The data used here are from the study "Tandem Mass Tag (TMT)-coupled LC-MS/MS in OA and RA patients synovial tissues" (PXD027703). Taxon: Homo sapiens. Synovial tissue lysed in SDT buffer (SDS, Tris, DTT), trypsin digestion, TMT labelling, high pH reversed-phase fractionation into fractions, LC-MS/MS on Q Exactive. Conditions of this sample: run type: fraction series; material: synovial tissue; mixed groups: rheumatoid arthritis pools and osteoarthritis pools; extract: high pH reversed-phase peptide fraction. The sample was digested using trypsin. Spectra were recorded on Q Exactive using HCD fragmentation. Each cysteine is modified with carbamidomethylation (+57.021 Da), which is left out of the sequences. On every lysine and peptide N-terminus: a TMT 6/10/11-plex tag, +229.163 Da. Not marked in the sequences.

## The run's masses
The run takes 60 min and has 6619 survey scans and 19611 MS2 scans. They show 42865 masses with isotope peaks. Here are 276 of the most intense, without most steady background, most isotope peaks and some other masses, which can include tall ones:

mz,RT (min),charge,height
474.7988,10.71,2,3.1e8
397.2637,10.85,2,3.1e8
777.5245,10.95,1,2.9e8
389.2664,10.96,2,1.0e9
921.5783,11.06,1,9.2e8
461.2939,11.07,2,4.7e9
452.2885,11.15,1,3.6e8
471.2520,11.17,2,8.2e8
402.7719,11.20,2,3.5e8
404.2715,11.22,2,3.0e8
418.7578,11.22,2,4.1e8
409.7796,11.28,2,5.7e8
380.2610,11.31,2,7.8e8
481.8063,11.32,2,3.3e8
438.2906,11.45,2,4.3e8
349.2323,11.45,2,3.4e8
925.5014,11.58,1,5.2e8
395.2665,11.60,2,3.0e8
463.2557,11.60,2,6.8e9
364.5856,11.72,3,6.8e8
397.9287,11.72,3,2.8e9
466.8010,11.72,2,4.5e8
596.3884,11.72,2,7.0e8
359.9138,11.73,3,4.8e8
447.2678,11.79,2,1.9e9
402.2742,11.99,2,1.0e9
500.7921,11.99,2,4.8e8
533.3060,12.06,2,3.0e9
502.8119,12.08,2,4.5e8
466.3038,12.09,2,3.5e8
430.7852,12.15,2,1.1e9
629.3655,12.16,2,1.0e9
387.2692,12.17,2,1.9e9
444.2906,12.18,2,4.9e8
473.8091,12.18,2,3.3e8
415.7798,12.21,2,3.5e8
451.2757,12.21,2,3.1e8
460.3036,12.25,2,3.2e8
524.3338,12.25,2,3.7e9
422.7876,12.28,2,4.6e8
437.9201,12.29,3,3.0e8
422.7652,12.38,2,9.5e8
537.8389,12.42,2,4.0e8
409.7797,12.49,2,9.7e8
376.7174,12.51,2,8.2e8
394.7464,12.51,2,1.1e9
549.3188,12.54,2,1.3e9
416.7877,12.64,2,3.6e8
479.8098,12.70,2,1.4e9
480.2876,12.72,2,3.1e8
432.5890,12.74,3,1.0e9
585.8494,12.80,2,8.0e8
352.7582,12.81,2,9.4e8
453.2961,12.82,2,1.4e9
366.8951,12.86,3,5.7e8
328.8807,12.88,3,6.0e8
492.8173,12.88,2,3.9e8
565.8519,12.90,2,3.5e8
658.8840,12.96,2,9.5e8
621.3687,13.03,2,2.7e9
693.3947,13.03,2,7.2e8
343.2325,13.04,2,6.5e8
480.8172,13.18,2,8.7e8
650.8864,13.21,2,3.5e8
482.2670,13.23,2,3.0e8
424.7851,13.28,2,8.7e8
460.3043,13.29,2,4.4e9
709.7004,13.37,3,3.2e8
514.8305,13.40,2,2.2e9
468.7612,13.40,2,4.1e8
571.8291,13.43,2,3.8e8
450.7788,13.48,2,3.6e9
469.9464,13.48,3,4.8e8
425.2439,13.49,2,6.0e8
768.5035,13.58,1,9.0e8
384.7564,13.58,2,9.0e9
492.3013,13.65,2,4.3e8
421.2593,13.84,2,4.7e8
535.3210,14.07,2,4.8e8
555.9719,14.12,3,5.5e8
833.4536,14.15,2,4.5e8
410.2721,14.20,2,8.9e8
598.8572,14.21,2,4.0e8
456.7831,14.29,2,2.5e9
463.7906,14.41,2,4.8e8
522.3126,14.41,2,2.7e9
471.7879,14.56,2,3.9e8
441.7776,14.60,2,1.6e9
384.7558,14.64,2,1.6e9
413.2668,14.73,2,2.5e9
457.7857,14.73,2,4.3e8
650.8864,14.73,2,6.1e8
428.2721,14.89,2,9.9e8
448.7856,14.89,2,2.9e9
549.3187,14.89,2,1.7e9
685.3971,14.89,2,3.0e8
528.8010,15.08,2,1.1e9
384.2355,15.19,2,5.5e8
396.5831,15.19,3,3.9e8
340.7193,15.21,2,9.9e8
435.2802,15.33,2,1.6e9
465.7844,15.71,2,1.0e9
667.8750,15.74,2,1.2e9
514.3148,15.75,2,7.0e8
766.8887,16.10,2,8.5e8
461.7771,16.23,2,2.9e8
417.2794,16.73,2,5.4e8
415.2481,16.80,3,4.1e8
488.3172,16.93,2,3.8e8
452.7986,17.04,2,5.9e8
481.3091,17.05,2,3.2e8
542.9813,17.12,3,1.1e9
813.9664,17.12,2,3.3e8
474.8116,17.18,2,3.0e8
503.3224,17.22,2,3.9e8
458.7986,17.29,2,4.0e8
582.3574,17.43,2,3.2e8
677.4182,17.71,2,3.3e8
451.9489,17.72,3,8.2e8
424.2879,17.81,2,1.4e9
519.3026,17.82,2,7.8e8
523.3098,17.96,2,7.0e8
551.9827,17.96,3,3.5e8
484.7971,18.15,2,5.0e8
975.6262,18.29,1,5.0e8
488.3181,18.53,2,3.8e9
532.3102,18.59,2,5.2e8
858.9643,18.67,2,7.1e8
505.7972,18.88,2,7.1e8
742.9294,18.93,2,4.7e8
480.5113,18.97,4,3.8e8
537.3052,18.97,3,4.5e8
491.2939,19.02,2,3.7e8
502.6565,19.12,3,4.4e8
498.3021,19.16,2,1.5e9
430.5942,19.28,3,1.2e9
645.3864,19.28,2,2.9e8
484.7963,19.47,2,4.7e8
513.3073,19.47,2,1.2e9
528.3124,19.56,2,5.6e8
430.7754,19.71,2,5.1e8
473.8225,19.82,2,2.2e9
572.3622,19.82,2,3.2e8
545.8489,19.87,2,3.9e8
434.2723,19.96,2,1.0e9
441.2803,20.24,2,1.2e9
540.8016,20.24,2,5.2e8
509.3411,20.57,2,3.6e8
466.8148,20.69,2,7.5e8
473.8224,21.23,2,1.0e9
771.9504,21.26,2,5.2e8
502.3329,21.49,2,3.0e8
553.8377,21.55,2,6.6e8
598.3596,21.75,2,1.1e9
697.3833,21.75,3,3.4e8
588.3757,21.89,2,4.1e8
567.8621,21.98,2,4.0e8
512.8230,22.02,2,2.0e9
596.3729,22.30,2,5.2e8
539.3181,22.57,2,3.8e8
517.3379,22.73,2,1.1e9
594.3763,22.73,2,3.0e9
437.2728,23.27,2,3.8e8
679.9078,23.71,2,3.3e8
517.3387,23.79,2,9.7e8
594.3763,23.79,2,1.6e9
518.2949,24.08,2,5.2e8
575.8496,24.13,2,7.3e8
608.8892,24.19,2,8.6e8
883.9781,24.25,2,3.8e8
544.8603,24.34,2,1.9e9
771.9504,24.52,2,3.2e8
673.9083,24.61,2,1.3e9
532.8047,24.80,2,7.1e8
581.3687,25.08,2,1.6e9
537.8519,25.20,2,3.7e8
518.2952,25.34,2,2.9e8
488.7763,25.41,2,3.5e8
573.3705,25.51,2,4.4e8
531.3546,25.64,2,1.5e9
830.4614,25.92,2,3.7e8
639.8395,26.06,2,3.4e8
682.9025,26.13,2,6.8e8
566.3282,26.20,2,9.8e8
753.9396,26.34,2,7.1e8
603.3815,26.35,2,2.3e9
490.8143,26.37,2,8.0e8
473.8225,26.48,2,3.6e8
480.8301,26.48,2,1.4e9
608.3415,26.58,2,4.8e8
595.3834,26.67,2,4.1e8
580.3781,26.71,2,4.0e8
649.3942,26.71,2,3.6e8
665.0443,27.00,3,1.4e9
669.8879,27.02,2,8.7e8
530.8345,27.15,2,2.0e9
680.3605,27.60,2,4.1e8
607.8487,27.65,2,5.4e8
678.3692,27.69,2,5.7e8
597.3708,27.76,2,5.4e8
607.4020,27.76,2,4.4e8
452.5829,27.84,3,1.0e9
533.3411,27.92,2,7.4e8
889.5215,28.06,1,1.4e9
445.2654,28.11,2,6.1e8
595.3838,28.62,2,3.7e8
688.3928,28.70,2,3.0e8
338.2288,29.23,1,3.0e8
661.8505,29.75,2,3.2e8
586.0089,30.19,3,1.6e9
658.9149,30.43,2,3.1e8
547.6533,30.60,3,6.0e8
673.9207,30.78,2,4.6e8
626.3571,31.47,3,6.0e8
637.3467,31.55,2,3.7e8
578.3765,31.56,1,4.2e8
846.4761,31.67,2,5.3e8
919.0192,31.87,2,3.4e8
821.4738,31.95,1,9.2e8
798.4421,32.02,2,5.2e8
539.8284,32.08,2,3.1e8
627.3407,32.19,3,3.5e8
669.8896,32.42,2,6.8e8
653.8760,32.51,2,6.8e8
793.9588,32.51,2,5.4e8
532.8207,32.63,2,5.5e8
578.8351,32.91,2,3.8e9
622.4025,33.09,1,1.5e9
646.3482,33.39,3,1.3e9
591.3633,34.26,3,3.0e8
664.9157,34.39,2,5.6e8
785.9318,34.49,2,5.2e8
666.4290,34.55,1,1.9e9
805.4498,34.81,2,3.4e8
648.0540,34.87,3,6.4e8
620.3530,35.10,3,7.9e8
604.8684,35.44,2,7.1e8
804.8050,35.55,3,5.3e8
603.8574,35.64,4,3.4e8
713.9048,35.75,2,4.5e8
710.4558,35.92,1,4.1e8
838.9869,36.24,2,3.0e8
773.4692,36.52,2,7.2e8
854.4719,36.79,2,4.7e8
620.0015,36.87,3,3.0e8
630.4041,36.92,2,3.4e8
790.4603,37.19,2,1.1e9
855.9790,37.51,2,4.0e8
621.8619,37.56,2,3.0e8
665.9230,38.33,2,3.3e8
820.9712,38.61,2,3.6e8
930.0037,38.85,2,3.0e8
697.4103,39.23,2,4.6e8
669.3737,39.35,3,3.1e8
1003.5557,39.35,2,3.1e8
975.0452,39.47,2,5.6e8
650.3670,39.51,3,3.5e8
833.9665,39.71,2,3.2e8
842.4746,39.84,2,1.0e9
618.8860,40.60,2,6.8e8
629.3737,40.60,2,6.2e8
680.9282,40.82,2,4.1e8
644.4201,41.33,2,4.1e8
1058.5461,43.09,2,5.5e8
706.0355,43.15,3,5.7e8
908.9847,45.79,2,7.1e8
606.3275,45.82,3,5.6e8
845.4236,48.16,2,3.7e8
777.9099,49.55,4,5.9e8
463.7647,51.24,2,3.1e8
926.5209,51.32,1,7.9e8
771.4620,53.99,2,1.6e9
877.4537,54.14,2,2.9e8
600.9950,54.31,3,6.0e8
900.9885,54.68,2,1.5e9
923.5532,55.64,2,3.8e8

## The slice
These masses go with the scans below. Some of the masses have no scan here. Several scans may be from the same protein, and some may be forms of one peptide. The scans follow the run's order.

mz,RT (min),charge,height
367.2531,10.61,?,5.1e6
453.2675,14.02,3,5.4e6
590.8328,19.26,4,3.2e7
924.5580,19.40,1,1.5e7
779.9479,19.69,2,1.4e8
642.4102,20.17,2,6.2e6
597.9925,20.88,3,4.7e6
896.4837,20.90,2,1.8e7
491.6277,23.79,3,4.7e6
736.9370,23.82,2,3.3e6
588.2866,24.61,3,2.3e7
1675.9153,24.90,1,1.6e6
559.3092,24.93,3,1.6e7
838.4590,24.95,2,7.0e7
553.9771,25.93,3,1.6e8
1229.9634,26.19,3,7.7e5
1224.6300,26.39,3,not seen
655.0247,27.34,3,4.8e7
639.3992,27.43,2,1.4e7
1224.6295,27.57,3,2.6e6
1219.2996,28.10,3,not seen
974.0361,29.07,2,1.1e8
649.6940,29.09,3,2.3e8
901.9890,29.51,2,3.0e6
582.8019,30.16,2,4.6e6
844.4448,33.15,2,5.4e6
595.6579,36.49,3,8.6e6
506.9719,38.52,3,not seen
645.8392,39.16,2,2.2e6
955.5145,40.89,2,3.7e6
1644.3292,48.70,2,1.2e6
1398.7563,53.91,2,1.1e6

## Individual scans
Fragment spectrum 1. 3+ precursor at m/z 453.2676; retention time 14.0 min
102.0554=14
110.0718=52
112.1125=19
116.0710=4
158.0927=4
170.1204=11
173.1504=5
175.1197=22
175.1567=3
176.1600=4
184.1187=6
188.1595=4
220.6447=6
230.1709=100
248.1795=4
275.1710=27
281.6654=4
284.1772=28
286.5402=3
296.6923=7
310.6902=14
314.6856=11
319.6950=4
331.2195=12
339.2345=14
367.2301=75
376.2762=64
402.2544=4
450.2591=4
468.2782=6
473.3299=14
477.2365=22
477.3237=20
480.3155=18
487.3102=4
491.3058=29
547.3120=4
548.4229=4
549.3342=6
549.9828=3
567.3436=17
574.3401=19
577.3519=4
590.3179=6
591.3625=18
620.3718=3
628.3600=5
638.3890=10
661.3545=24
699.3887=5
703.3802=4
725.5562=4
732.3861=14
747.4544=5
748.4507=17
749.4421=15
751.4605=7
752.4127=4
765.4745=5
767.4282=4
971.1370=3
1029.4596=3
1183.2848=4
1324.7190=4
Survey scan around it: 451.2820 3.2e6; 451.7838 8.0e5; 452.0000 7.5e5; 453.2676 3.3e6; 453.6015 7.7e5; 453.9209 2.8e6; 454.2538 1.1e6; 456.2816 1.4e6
Peaks accounted for: 102.0554 imm. E, 110.0718 imm. H, 184.1187 b1++, 230.1709 tag ion, 275.1710 b3-H2O++, 284.1772 b3++, 310.6902 b4-H2O++, 319.6950 b4++, 339.2345 a1+, 367.2301 b1+, 376.2762 y1+, 477.3237 y2+, 480.3155 b2+, 549.3342 b3-H2O+, 567.3436 b3+, 574.3401 y3-NH3+, 591.3625 y3+, 620.3718 b4-H2O+, 638.3890 b4+, 703.3802 y4-NH3+, 767.4282 b5+
Best match: HISAENTK
Estimated confidence: high, 99%

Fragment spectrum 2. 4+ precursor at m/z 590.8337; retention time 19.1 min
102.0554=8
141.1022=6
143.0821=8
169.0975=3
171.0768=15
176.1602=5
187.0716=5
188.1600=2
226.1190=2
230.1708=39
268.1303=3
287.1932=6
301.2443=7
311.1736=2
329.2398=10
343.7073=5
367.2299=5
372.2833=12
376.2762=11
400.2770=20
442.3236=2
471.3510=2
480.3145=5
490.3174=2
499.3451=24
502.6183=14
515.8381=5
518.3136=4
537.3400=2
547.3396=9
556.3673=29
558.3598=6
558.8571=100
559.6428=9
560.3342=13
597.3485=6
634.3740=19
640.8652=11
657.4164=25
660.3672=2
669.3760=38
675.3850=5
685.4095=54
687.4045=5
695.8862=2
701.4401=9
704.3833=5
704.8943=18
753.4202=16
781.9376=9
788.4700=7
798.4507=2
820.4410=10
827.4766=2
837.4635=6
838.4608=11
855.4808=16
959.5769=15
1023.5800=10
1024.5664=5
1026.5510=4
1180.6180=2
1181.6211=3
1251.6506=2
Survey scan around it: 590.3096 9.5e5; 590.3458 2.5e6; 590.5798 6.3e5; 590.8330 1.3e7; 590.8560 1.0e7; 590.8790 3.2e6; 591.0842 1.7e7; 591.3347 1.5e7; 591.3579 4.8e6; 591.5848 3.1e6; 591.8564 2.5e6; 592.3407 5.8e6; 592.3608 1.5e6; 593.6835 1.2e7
Peaks accounted for: -
Best match: none found

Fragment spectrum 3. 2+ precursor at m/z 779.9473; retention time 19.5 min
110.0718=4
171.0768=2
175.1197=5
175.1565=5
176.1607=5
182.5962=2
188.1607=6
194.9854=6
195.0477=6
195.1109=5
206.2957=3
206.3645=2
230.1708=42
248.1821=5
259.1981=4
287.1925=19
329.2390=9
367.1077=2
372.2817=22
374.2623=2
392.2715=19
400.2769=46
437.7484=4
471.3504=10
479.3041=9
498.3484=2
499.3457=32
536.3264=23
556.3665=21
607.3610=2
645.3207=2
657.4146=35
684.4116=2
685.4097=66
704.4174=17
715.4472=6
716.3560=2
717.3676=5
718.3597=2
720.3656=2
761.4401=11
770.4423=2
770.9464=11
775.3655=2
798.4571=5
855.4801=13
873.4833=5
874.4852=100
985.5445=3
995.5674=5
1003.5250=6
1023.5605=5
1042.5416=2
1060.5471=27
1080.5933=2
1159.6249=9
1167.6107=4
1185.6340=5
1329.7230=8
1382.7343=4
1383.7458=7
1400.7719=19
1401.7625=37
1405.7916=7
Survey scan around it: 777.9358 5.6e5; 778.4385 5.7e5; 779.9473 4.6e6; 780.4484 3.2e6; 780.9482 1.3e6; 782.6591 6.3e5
Peaks accounted for: -
Best match: no peptide assigned

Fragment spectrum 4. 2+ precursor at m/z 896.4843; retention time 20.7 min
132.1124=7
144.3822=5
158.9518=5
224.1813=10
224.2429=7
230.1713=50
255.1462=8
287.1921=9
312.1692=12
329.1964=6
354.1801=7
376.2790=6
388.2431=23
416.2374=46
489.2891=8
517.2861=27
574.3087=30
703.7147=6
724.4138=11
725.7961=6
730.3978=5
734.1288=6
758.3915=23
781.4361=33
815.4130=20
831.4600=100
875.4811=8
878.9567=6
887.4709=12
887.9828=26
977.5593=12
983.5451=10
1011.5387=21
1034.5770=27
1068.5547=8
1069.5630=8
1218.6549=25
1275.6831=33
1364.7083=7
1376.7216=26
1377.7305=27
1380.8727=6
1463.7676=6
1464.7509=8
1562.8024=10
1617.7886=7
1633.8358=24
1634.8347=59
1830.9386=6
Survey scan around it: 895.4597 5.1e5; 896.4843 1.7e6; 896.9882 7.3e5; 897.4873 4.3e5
Peaks accounted for: 230.1713 tag ion, 255.1462 y2-NH3+, 287.1921 b1+, 312.1692 y3-NH3+, 329.1964 y3+, 388.2431 a2+, 416.2374 b2+, 489.2891 y11++, 517.2861 b3+, 574.3087 b4+, 724.4138 y8+, 730.3978 a6+, 758.3915 b6+, 781.4361 y9+, 815.4130 b7+, 887.4709 p-H2O++, 887.9828 p-NH3++, 977.5593 y11+, 983.5451 a9+, 1011.5387 b9+, 1034.5770 y12+, 1068.5547 b10+, 1069.5630 b10+ M+1, 1218.6549 y14+, 1275.6831 y15+, 1364.7083 b14+, 1376.7216 y16+, 1377.7305 y16+ M+1, 1463.7676 b15+
Best match: GETGPSGPVGPAGAVGPR
Estimated confidence: high, 99%

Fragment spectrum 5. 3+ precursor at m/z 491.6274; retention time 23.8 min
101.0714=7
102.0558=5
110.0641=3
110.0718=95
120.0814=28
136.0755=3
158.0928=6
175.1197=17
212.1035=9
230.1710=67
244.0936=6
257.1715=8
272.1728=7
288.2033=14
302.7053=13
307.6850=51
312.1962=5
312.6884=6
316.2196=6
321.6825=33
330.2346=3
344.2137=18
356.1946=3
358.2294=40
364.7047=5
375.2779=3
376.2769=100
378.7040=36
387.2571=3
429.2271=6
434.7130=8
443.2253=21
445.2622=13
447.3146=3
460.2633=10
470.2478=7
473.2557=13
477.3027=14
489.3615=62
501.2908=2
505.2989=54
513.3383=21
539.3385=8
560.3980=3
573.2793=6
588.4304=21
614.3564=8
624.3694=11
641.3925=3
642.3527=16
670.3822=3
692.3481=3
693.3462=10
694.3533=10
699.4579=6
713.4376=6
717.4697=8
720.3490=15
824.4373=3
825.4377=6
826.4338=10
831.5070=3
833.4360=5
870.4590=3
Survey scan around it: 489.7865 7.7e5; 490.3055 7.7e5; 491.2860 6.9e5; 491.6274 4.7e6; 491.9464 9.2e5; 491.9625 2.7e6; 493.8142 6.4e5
Peaks accounted for: 101.0714 imm. Q, 102.0558 imm. E, 110.0718 imm. H, 120.0814 imm. F, 230.1710 tag ion, 244.0936 int NE, 321.6825 b3++, 330.2346 a1+, 358.2294 b1+, 376.2769 y1+, 378.7040 b4++, 434.7130 b5-NH3++, 443.2253 b5++, 477.3027 a2+, 489.3615 y2+, 505.2989 b2+, 588.4304 y3+, 614.3564 a3+, 642.3527 b3+, 699.4579 y4-H2O+, 717.4697 y4+
Best match: QFHNEVLK
Estimated confidence: high, 99%

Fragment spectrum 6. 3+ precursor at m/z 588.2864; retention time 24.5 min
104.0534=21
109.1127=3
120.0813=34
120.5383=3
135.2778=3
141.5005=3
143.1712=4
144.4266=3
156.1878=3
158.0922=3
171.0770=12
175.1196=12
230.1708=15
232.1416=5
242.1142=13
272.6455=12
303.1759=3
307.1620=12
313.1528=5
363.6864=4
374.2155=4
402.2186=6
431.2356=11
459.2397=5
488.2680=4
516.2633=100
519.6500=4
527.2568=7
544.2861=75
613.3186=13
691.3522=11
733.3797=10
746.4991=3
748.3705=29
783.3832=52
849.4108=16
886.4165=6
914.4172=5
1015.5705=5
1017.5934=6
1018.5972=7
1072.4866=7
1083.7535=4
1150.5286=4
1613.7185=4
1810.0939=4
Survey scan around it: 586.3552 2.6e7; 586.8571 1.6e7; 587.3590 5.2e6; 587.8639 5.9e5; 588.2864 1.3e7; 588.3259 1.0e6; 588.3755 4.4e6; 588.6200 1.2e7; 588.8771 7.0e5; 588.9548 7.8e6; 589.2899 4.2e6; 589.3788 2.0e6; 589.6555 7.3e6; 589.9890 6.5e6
Peaks accounted for: 104.0534 imm. M, 120.0813 imm. F, 158.0922 y1-NH3+, 171.0770 int P(ox)G, 175.1196 y1+, 230.1708 tag ion, 232.1416 y2+, 242.1142 int P(ox)GA, 272.6455 y6++, 303.1759 y3+, 313.1528 int P(ox)GAA, 374.2155 y4+, 402.2186 b2+, 431.2356 y5+, 459.2397 b3+, 488.2680 a4+, 516.2633 b4+, 527.2568 y6-NH3+, 544.2861 y6+, 613.3186 b5+, 691.3522 y7+, 748.3705 y8+, 783.3832 b7+, 849.4108 y9+, 914.4172 b8+, 1072.4866 b10+, 1150.5286 y12+
Best match: GDGGPP(ox)GMTGFP(ox)GAAGR
Estimated confidence: medium, 75%

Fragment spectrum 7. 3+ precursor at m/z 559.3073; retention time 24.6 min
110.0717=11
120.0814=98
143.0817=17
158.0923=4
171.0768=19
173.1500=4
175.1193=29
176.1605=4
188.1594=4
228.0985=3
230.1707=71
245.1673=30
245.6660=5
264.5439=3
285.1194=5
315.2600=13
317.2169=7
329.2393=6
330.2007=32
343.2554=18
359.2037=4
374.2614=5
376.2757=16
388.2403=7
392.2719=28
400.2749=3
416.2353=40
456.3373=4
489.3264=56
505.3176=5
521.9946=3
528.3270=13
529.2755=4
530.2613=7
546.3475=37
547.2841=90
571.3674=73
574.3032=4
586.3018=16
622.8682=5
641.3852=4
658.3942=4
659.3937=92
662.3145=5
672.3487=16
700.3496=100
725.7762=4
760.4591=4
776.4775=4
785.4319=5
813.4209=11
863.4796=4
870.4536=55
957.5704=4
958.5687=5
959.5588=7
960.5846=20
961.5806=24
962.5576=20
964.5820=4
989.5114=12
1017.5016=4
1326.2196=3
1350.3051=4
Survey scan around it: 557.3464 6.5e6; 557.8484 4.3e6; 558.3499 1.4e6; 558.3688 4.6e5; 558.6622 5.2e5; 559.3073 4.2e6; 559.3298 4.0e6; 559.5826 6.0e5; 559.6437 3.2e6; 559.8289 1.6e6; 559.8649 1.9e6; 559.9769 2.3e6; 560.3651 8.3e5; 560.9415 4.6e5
Peaks accounted for: 120.0814 imm. F, 143.0817 int P(ox)G-CO, 171.0768 int P(ox)G, 230.1707 tag ion, 245.1673 y2++, 285.1194 int P(ox)GN, 330.2007 y4++, 376.2757 y1+, 388.2403 a2+, 416.2353 b2+, 489.3264 y2+, 529.2755 b3+, 546.3475 y3+, 586.3018 b4+, 641.3852 y4-H2O+, 659.3937 y4+, 672.3487 a5+, 700.3496 b5+, 785.4319 a6+, 813.4209 b6+, 863.4796 y6+, 870.4536 b7+, 959.5588 y7-NH3+, 1017.5016 b8+
Best match: GEP(ox)GNIGFP(ox)GP(ox)K
Estimated confidence: fairly high, 90%

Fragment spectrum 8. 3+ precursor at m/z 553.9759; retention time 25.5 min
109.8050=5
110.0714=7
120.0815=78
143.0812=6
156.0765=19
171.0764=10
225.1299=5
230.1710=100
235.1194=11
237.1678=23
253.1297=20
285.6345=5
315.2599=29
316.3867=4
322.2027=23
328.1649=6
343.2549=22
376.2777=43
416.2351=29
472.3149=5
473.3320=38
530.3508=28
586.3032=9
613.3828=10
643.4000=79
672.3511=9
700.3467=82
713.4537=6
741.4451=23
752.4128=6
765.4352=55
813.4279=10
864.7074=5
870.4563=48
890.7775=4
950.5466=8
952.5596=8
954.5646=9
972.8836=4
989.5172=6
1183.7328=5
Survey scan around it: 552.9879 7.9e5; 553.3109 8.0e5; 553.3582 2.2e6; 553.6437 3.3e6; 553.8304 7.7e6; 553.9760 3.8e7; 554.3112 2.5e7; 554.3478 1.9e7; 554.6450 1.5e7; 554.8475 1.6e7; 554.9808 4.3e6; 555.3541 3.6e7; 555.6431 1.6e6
Relative to scan 7, the neutral mass is about 15.99 Da lighter. Shared peaks include that scan's b2+, b4+, b5+, b6+, b7+ and y1+. Shifted by that mass, divided by the ion's charge: scan 7's y2+ to 473.3320, y2++ to 237.1678, y3+ to 530.3508, y4+ to 643.4000, y4++ to 322.2027.
Peaks accounted for: 120.0815 imm. F, 143.0812 int P(ox)G-CO, 171.0764 int P(ox)G, 230.1710 tag ion, 237.1678 y2++, 322.2027 y4++, 376.2777 y1+, 416.2351 b2+, 473.3320 y2+, 530.3508 y3+, 586.3032 b4+, 643.4000 y4+, 672.3511 a5+, 700.3467 b5+, 813.4279 b6+, 870.4563 b7+
Best match: GEP(ox)GNIGFP(ox)GPK
Estimated confidence: medium, 75%

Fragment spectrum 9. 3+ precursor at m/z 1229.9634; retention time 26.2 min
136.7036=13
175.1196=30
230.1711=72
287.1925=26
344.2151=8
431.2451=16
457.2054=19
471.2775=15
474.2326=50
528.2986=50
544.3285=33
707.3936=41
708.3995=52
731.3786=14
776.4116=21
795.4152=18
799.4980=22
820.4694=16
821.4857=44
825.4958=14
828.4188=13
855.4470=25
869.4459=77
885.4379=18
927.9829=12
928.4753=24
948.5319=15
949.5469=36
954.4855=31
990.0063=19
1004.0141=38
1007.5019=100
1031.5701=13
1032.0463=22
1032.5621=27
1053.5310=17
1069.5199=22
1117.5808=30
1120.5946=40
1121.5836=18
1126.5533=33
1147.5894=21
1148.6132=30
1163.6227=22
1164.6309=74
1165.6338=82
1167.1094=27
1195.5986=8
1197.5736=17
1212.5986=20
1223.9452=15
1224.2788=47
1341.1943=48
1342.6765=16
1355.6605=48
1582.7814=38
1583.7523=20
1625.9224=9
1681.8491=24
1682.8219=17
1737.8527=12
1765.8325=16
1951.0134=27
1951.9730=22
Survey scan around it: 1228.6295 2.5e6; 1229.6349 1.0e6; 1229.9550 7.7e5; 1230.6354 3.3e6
Peaks accounted for: 175.1196 y1+, 230.1711 tag ion, 287.1925 b1+, 457.2054 y4-NH3+, 471.2775 b3+, 474.2326 y4+, 528.2986 b4+, 544.3285 int KGE, 731.3786 y7+, 776.4116 b12++, 795.4152 b7+, 828.4188 y8+, 869.4459 b14++, 885.4379 y9+, 954.4855 b16++, 1004.0141 b17++, 1053.5310 b18++, 1069.5199 y11+, 1117.5808 b20++, 1126.5533 y12+, 1167.1094 b21++, 1197.5736 y13+, 1223.9452 p-H2O+++, 1224.2788 p-NH3+++, 1355.6605 y15+, 1582.7814 y18+, 1681.8491 y19+, 1737.8527 b14+, 1951.0134 y22+
Best match: GPSGPP(ox)GP(ox)DGNKGEP(ox)GVVGAVGTAGPSGPSGLP(ox)GER
Estimated confidence: low, 40%

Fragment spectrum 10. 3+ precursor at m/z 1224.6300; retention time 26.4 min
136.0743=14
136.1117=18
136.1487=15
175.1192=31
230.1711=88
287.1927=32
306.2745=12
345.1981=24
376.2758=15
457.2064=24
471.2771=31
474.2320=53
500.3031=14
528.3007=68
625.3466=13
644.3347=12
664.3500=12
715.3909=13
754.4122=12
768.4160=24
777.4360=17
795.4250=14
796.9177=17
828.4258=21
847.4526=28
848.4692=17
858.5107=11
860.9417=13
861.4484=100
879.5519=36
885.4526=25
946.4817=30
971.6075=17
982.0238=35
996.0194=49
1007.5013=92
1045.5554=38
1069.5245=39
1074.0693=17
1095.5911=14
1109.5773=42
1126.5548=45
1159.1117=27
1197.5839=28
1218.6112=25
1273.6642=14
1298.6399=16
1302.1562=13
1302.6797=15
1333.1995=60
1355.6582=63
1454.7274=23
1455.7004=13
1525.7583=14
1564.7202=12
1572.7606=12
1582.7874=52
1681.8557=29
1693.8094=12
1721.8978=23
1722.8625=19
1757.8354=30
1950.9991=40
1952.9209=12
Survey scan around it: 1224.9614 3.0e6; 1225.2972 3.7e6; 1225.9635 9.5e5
Peaks accounted for: 175.1192 y1+, 230.1711 tag ion, 287.1927 b1+, 457.2064 y4-NH3+, 471.2771 b3+, 474.2320 y4+, 500.3031 a4+, 528.3007 b4+, 625.3466 b5+, 644.3347 y6+, 768.4160 b12++, 795.4250 b7+, 796.9177 b13++, 828.4258 y8+, 861.4484 b14++, 885.4526 y9+, 946.4817 b16++, 996.0194 b17++, 1007.5013 b9+, 1045.5554 b18++, 1069.5245 y11+, 1074.0693 b19++, 1109.5773 b20++, 1126.5548 y12+, 1159.1117 b21++, 1197.5839 y13+, 1218.6112 p-H2O+++, 1273.6642 b24++, 1298.6399 y14+, 1302.1562 b25++, 1333.1995 y27++, 1355.6582 y15+, 1454.7274 y16+, 1525.7583 y17+, 1582.7874 y18+, 1681.8557 y19+, 1721.8978 b14+, 1950.9991 y22+
Best match: GPSGPP(ox)GPDGNKGEP(ox)GVVGAVGTAGPSGPSGLP(ox)GER
Estimated confidence: medium, 70%

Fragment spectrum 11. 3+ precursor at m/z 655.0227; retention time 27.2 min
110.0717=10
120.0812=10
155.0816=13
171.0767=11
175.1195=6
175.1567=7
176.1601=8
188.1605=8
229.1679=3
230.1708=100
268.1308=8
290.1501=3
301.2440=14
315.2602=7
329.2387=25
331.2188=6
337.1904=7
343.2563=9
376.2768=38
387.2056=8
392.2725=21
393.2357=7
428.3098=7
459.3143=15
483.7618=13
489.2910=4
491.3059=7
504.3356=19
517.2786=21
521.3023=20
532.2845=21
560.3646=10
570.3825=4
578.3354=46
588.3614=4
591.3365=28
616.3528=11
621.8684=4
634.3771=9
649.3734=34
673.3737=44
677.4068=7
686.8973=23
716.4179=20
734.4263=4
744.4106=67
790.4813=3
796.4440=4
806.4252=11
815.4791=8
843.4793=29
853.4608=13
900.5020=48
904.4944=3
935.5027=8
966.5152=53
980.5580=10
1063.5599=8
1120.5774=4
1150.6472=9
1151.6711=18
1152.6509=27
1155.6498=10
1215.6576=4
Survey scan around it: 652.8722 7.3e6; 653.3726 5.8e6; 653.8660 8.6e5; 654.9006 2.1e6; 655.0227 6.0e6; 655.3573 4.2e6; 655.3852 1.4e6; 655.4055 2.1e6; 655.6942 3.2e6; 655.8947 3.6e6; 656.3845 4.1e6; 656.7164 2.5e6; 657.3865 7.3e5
Peaks accounted for: -
Best match: unassigned

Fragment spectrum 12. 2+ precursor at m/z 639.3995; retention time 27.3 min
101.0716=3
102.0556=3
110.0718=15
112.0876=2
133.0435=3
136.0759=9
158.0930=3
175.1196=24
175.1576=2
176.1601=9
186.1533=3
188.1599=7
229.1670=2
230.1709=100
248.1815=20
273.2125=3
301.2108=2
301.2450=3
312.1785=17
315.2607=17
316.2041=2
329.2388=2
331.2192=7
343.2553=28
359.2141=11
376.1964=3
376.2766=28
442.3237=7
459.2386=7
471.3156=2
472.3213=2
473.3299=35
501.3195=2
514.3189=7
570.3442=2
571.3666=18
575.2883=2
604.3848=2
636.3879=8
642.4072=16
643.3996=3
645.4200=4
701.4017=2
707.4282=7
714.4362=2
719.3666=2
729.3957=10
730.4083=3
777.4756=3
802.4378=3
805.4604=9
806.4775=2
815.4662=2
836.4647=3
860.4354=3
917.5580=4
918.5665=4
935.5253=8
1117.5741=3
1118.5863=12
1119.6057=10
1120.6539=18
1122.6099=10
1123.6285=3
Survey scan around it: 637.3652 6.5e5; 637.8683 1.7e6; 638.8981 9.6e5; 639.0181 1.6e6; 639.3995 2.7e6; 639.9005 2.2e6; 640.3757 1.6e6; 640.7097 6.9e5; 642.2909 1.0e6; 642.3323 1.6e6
Peaks accounted for: 102.0556 imm. E, 136.0759 imm. Y, 230.1709 tag ion, 315.2607 a1+, 343.2553 b1+, 376.2766 y1+, 442.3237 b2+, 473.3299 y2+, 571.3666 b3+, 636.3879 y3+, 642.4072 b4+, 707.4282 y4+, 777.4756 a5+, 805.4604 b5+, 836.4647 y5+, 935.5253 y6+
Best match: IVEAYPK
Estimated confidence: high, 99%

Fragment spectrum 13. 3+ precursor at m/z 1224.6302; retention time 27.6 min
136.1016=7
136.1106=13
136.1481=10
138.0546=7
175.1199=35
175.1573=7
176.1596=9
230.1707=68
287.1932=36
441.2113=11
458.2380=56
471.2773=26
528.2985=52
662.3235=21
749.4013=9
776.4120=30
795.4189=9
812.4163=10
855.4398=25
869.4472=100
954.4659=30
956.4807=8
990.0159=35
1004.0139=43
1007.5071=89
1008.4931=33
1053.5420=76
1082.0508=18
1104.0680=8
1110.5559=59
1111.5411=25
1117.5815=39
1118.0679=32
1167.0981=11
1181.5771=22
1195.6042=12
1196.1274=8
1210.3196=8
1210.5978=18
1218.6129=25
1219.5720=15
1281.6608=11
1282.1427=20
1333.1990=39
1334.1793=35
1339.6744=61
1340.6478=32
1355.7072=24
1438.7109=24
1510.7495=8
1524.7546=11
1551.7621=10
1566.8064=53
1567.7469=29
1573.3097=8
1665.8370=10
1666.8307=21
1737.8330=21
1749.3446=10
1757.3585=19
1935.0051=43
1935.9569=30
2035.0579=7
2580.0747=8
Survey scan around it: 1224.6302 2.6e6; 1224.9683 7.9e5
Peaks accounted for: 175.1199 y1+, 230.1707 tag ion, 287.1932 b1+, 441.2113 y4-NH3+, 458.2380 y4+, 471.2773 b3+, 528.2985 b4+, 776.4120 b12++, 795.4189 b7+, 812.4163 y8+, 869.4472 y9+, 954.4659 b16++, 956.4807 y10+, 1004.0139 b17++, 1053.5420 y11+, 1082.0508 b19++, 1110.5559 y12+, 1117.5815 b20++, 1167.0981 b21++, 1181.5771 y13+, 1195.6042 b22++, 1218.6129 p-H2O+++, 1281.6608 b24++, 1339.6744 y15+, 1438.7109 y16+, 1566.8064 y18+, 1665.8370 y19+, 1935.0051 y22+
Best match: GPSGPP(ox)GP(ox)DGNKGEP(ox)GVVGAVGTAGPSGPSGLPGER
Estimated confidence: low, 40%

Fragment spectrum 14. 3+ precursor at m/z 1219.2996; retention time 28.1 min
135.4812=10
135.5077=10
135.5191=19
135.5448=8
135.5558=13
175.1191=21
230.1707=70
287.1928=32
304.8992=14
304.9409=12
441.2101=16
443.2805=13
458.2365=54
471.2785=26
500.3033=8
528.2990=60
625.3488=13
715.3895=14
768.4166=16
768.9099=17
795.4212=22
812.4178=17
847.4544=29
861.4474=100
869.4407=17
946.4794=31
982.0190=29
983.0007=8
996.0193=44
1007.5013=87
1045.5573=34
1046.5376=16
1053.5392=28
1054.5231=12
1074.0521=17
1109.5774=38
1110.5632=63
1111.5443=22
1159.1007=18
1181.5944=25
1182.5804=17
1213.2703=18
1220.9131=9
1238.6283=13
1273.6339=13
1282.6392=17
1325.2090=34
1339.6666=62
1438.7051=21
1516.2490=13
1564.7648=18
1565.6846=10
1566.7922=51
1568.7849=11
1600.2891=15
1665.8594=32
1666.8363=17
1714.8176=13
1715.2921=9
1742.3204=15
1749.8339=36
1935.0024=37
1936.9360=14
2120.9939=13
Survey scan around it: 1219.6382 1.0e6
Peaks accounted for: 175.1191 y1+, 230.1707 tag ion, 287.1928 b1+, 441.2101 y4-NH3+, 443.2805 a3+, 458.2365 y4+, 471.2785 b3+, 500.3033 a4+, 528.2990 b4+, 625.3488 b5+, 768.4166 b12++, 795.4212 b7+, 812.4178 y8+, 861.4474 b14++, 869.4407 y9+, 946.4794 b16++, 996.0193 b17++, 1007.5013 b9+, 1045.5573 b18++, 1053.5392 y11+, 1074.0521 b19++, 1109.5774 b20++, 1110.5632 y12+, 1159.1007 b21++, 1181.5944 y13+, 1213.2703 p-H2O+++, 1282.6392 y14+, 1325.2090 y27++, 1339.6666 y15+, 1438.7051 y16+, 1516.2490 y31++, 1566.7922 y18+, 1665.8594 y19+, 1935.0024 y22+
Best match: GPSGPP(ox)GPDGNKGEP(ox)GVVGAVGTAGPSGPSGLPGER
Estimated confidence: medium, 75%

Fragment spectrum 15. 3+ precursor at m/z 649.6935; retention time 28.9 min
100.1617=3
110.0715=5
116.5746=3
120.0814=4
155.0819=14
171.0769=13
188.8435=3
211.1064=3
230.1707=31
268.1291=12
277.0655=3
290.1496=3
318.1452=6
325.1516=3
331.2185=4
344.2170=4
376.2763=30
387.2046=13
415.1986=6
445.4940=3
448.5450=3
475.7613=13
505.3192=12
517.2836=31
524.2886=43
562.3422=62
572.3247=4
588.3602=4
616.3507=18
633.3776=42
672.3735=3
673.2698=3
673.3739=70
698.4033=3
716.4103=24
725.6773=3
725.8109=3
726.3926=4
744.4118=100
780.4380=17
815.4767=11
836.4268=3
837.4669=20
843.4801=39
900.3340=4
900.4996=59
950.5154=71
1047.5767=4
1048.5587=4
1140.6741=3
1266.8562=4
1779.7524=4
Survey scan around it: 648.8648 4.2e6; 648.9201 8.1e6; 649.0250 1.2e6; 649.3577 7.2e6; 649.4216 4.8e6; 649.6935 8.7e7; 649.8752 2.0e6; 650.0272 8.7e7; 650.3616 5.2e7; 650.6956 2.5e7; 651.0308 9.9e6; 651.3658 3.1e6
Peaks accounted for: 120.0814 imm. F, 155.0819 int GP, 171.0769 int P(ox)G, 211.1064 int PP(ox), 230.1707 tag ion, 268.1291 int GPP(ox), 318.1452 int P(ox)GF, 325.1516 int GPP(ox)G, 331.2185 b1+, 376.2763 y1+, 415.1986 int PP(ox)GF, 475.7613 y7++, 505.3192 y2+, 517.2836 b3+, 524.2886 y8++, 562.3422 y3+, 588.3602 a4+, 616.3507 b4+, 633.3776 y4+, 673.3739 b5+, 716.4103 a6+, 726.3926 b6-H2O+, 744.4118 b6+, 837.4669 y6+, 843.4801 b7+, 900.4996 b8+, 950.5154 y7+, 1047.5767 y8+
Best match: TGEVGAVGPP(ox)GFAGEK
Estimated confidence: fairly high, 90%

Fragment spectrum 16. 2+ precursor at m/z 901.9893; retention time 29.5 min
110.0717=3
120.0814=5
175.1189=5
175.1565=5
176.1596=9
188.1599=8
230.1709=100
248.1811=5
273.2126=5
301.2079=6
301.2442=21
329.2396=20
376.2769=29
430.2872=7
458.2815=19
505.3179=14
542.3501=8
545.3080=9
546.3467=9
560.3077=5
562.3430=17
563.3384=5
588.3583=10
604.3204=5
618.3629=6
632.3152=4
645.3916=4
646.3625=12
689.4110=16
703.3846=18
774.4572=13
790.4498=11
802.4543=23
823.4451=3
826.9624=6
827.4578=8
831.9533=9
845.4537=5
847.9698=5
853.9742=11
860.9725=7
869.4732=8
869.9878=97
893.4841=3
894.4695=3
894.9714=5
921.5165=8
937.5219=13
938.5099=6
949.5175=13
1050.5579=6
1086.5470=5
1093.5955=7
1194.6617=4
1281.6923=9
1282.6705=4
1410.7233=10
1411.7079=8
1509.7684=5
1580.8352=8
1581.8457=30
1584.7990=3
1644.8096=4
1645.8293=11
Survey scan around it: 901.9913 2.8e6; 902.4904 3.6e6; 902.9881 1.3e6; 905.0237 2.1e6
Peaks accounted for: 120.0814 imm. F, 230.1709 tag ion, 301.2442 a1+, 329.2396 b1+, 376.2769 y1+, 430.2872 a2+, 458.2815 b2+, 505.3179 y2+, 545.3080 b3+, 588.3583 y3-CH4SO+, 618.3629 a4+, 646.3625 b4+, 703.3846 b5+, 774.4572 a6+, 790.4498 y5-CH4SO+, 802.4543 b6+, 869.9878 p-CH4SO++, 893.4841 p-NH3++, 937.5219 y6-CH4SO+, 949.5175 b7+, 1050.5579 b8+, 1194.6617 y9-CH4SO+, 1281.6923 y10-CH4SO+
Best match: VESTGVFTTM(ox)EK
Estimated confidence: high, 99%

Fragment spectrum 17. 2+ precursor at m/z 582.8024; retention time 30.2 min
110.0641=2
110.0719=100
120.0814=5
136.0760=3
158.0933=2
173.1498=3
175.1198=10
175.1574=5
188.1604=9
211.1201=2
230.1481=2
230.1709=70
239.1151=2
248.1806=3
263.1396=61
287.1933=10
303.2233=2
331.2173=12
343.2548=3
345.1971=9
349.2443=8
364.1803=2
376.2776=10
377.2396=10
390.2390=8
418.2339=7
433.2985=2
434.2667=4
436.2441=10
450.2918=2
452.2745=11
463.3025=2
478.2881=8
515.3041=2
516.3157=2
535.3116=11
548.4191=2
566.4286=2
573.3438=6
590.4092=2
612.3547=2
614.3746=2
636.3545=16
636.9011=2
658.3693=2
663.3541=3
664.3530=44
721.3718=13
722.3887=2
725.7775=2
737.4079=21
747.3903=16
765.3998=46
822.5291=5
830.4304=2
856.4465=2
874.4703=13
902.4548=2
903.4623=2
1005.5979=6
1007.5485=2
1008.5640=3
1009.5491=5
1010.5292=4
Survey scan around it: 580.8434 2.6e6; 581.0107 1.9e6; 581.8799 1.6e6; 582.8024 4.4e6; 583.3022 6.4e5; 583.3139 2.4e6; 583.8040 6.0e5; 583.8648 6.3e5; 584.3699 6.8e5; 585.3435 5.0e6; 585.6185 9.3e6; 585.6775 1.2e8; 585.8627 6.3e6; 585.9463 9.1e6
Peaks accounted for: 110.0719 imm. H, 120.0814 imm. F, 211.1201 int TH-CO, 230.1709 tag ion, 239.1151 int TH, 263.1396 y2+, 303.2233 a1+, 331.2173 b1+, 450.2918 a2+, 478.2881 b2+, 535.3116 b3+, 636.3545 a4+, 664.3530 b4+, 737.4079 a5+, 747.3903 b5-H2O+, 765.3998 b5+, 874.4703 a6+, 902.4548 b6+
Best match: TFGETHPF
Estimated confidence: high, 98%

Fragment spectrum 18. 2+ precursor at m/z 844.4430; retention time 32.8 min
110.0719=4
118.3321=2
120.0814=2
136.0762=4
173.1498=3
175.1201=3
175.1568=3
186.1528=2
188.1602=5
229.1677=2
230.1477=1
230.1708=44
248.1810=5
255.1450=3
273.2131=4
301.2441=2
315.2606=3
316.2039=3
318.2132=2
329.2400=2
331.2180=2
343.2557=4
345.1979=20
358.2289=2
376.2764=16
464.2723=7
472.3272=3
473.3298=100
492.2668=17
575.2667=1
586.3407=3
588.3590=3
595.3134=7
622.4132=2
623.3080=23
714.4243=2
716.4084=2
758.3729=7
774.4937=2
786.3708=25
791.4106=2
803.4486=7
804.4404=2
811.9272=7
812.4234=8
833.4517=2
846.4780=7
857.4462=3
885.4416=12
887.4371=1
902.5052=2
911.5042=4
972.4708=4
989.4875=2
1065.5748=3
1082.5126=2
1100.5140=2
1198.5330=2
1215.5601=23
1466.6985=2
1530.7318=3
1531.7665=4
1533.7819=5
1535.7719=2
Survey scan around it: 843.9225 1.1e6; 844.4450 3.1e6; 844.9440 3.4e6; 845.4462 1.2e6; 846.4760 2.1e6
Peaks accounted for: 120.0814 imm. F, 136.0762 imm. Y, 230.1708 tag ion, 345.1979 b1+, 376.2764 y1+, 464.2723 a2+, 473.3298 y2+, 492.2668 b2+, 588.3590 y3+, 595.3134 a3+, 623.3080 b3+, 716.4084 y4+, 758.3729 a4+, 786.3708 b4+, 803.4486 y5+, 857.4462 a5+, 885.4416 b5+, 972.4708 b6+, 1065.5748 y7+, 1082.5126 b7-H2O+, 1198.5330 b8-NH3+, 1215.5601 b8+
Best match: DFMYVSQDPK
Estimated confidence: high, 99%

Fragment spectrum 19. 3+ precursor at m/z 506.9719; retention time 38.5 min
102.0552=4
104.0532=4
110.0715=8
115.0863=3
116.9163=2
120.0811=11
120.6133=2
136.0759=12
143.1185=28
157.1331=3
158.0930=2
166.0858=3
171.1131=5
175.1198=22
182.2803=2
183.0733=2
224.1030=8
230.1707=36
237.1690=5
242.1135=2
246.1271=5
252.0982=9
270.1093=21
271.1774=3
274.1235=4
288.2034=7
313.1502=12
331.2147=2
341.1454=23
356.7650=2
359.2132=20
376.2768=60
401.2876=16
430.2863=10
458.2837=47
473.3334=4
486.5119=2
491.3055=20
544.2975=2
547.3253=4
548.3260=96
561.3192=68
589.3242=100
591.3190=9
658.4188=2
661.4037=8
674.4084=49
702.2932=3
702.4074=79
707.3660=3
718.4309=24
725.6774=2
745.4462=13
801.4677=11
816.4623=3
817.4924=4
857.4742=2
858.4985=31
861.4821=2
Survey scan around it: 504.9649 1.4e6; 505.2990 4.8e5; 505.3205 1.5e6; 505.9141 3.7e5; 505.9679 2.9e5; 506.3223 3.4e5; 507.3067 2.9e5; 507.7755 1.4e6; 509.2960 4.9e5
Peaks accounted for: 102.0552 imm. E, 104.0532 imm. M, 143.1185 int GI-CO, 171.1131 int GI, 230.1707 tag ion, 331.2147 a1+, 359.2132 b1+, 376.2768 y1+, 430.2863 a2+, 458.2837 b2+, 491.3055 y2+, 548.3260 y3+, 589.3242 b3+, 661.4037 y4+, 674.4084 a4+, 702.4074 b4+, 718.4309 y5+, 801.4677 b5+, 817.4924 y6+, 858.4985 b6+
Best match: EVMLVGIGDK
Estimated confidence: high, 99%

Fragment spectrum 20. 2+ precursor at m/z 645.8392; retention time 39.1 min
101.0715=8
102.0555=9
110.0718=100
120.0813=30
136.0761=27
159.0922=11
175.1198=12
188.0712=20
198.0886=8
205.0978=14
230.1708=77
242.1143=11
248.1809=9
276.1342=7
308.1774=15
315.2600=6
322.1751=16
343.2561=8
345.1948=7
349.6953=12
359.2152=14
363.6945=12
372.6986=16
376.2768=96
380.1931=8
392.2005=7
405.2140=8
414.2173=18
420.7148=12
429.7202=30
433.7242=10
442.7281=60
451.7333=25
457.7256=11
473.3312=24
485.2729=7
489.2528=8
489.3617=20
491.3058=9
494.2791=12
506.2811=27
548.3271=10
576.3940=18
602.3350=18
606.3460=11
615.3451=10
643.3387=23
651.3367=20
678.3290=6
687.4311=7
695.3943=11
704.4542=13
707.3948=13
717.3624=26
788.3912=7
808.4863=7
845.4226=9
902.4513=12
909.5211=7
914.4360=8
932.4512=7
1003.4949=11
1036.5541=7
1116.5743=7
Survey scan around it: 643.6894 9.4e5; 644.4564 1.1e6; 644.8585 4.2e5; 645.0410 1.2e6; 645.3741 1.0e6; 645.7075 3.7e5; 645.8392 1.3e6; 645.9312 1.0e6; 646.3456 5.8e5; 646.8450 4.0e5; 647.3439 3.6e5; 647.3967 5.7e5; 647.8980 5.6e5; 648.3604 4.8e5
Peaks accounted for: 102.0555 imm. E, 110.0718 imm. H, 120.0813 imm. F, 159.0922 imm. W, 205.0978 y1+, 230.1708 tag ion, 276.1342 y2+, 359.2152 b1+, 363.6945 b4-H2O++, 372.6986 b4++, 414.2173 b5-H2O++, 442.7281 b6-H2O++, 451.7333 b6++, 457.7256 y8-H2O++, 506.2811 b2+, 615.3451 a3+, 643.3387 b3+, 845.4226 b5+, 902.4513 b6+, 914.4360 y8-H2O+, 932.4512 y8+
Best match: EFHTTGLAW
Estimated confidence: high, 99%

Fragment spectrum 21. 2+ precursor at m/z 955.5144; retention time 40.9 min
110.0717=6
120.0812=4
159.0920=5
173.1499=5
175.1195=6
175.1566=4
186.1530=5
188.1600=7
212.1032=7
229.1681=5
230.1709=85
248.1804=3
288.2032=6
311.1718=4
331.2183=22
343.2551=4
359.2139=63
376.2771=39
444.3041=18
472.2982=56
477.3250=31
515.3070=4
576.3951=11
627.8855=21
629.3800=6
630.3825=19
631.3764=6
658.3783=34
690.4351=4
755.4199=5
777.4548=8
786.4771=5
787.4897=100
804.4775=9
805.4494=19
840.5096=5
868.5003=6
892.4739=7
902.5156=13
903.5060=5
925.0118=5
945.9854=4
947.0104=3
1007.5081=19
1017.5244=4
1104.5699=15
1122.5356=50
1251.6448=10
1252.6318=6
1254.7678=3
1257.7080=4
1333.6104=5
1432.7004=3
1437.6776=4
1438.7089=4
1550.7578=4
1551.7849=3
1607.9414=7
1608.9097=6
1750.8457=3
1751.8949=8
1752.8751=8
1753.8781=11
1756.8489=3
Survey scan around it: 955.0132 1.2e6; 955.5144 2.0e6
Peaks accounted for: -
Best match: unidentified

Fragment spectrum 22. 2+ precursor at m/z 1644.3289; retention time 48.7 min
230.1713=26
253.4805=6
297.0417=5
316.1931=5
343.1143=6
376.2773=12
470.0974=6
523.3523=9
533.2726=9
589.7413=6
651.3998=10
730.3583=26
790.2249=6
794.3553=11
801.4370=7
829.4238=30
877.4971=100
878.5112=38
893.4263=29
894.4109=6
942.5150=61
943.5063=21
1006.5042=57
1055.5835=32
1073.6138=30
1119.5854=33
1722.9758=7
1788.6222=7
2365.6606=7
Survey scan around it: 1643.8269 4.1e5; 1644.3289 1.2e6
Peaks accounted for: 230.1713 tag ion, 376.2773 y1+, 523.3523 y2+, 533.2726 b3+, 651.3998 y3+, 730.3583 b5-CH4SO+, 794.3553 b5+, 829.4238 b6-CH4SO+, 877.4971 y5+, 893.4263 b6+, 1006.5042 b7+, 1073.6138 y7+, 1119.5854 b8+
Best match: SSEM(ox)NVLIPTEGGDFNEFPVPEQFK with an M+2 precursor
Estimated confidence: fairly high, 85%
Not ruled out: SSEM(ox)NVLIPTEGGDFN(deam)EFPVPEQFK with an M+1 precursor - very low, 5%

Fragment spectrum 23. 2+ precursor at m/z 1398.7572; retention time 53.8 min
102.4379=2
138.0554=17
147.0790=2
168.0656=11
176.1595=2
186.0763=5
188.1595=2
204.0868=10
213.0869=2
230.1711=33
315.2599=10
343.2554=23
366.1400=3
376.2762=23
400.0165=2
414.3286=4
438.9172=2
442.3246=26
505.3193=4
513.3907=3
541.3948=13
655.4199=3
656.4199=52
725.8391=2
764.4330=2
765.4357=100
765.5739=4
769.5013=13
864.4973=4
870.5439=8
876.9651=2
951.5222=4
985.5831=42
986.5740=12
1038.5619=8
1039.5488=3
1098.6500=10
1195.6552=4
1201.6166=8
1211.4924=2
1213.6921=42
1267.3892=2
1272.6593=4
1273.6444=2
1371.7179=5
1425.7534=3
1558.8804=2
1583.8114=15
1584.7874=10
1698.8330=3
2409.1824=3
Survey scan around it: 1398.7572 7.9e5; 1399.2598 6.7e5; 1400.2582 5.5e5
Peaks accounted for: 213.0869 int DP, 230.1711 tag ion, 315.2599 a1+, 343.2554 b1+, 376.2762 y1+, 414.3286 a2+, 442.3246 b2+, 505.3193 y2+, 513.3907 a3+, 541.3948 b3+, 656.4199 b4+, 765.4357 y4+, 769.5013 b5+, 864.4973 y5+, 870.5439 b6+, 951.5222 y6+, 985.5831 b7+, 1038.5619 y7+, 1098.6500 b8+, 1195.6552 b9-H2O+, 1201.6166 y8+, 1213.6921 b9+, 1272.6593 y9+, 1371.7179 y10+, 1425.7534 b11+, 1583.8114 y12+, 1698.8330 y13+
Best match: LVVDLTDIDPDVAYSSVPYEK
Estimated confidence: high, 99%

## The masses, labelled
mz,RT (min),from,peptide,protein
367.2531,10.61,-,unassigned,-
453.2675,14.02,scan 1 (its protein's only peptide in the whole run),HISAENTK,PROCR (rests on one peptide)
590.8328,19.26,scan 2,unassigned,-
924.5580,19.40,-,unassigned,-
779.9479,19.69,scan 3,unassigned,-
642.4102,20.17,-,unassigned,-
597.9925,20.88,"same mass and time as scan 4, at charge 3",GETGPSGPVGPAGAVGPR,COL1A2
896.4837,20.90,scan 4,GETGPSGPVGPAGAVGPR,COL1A2
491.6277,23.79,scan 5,QFHNEVLK,GLIPR2
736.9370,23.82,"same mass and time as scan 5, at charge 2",QFHNEVLK,GLIPR2
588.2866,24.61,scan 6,GDGGPP(ox)GMTGFP(ox)GAAGR (uncertain),"COL1A2, if the peptide is right"
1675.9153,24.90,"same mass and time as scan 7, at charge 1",GEP(ox)GNIGFP(ox)GP(ox)K,COL1A2
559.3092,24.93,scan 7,GEP(ox)GNIGFP(ox)GP(ox)K,COL1A2
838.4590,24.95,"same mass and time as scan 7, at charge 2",GEP(ox)GNIGFP(ox)GP(ox)K,COL1A2
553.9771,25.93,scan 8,GEP(ox)GNIGFP(ox)GPK (uncertain),"COL1A2, if the peptide is right"
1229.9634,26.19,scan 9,GPSGPP(ox)GP(ox)DGNKGEP(ox)GVVGAVGTAGPSGPSGLP(ox)GER (only a guess),"COL1A2, if the peptide is right"
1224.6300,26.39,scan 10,GPSGPP(ox)GPDGNKGEP(ox)GVVGAVGTAGPSGPSGLP(ox)GER (uncertain),"COL1A2, if the peptide is right"
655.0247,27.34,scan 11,unassigned,-
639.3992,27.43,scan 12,IVEAYPK,HADHB
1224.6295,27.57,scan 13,GPSGPP(ox)GP(ox)DGNKGEP(ox)GVVGAVGTAGPSGPSGLPGER (only a guess),"COL1A2, if the peptide is right"
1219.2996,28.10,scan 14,GPSGPP(ox)GPDGNKGEP(ox)GVVGAVGTAGPSGPSGLPGER (uncertain),"COL1A2, if the peptide is right"
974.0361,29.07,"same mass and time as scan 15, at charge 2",TGEVGAVGPP(ox)GFAGEK,COL1A2
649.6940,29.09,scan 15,TGEVGAVGPP(ox)GFAGEK,COL1A2
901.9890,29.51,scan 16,VESTGVFTTM(ox)EK,GAPDH
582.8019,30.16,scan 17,TFGETHPF,LTA4H
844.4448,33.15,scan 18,DFMYVSQDPK,HADHB
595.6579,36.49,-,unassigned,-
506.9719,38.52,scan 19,EVMLVGIGDK,ATP5F1C
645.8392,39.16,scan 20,EFHTTGLAW,CAP1
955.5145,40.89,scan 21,unassigned,-
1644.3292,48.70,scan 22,SSEM(ox)NVLIPTEGGDFNEFPVPEQFK with an M+2 precursor,CAP1
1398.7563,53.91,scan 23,LVVDLTDIDPDVAYSSVPYEK,LTA4H

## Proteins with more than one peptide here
- Scans 4, 7 and 15: 3 peptides of Collagen alpha-2(I) chain (COL1A2, P08123). These scans cover residues 487-498, 831-846 and 979-996 of its 1366 residues. Scans 6, 8, 9, 10, 13 and 14 may belong here too.
- Scans 12 and 18: 2 peptides of Trifunctional enzyme subunit beta, mitochondrial (HADHB, P55084). These scans cover residues 339-348 and 468-474 of its 474 residues.
- Scans 17 and 23: 2 peptides of Leukotriene A-4 hydrolase (LTA4H, P09960). These scans cover residues 356-363 and 366-386 of its 611 residues.
- Scans 20 and 22: 2 peptides of Adenylyl cyclase-associated protein 1 (CAP1, Q01518). These scans cover residues 199-207 and 434-458 of its 475 residues.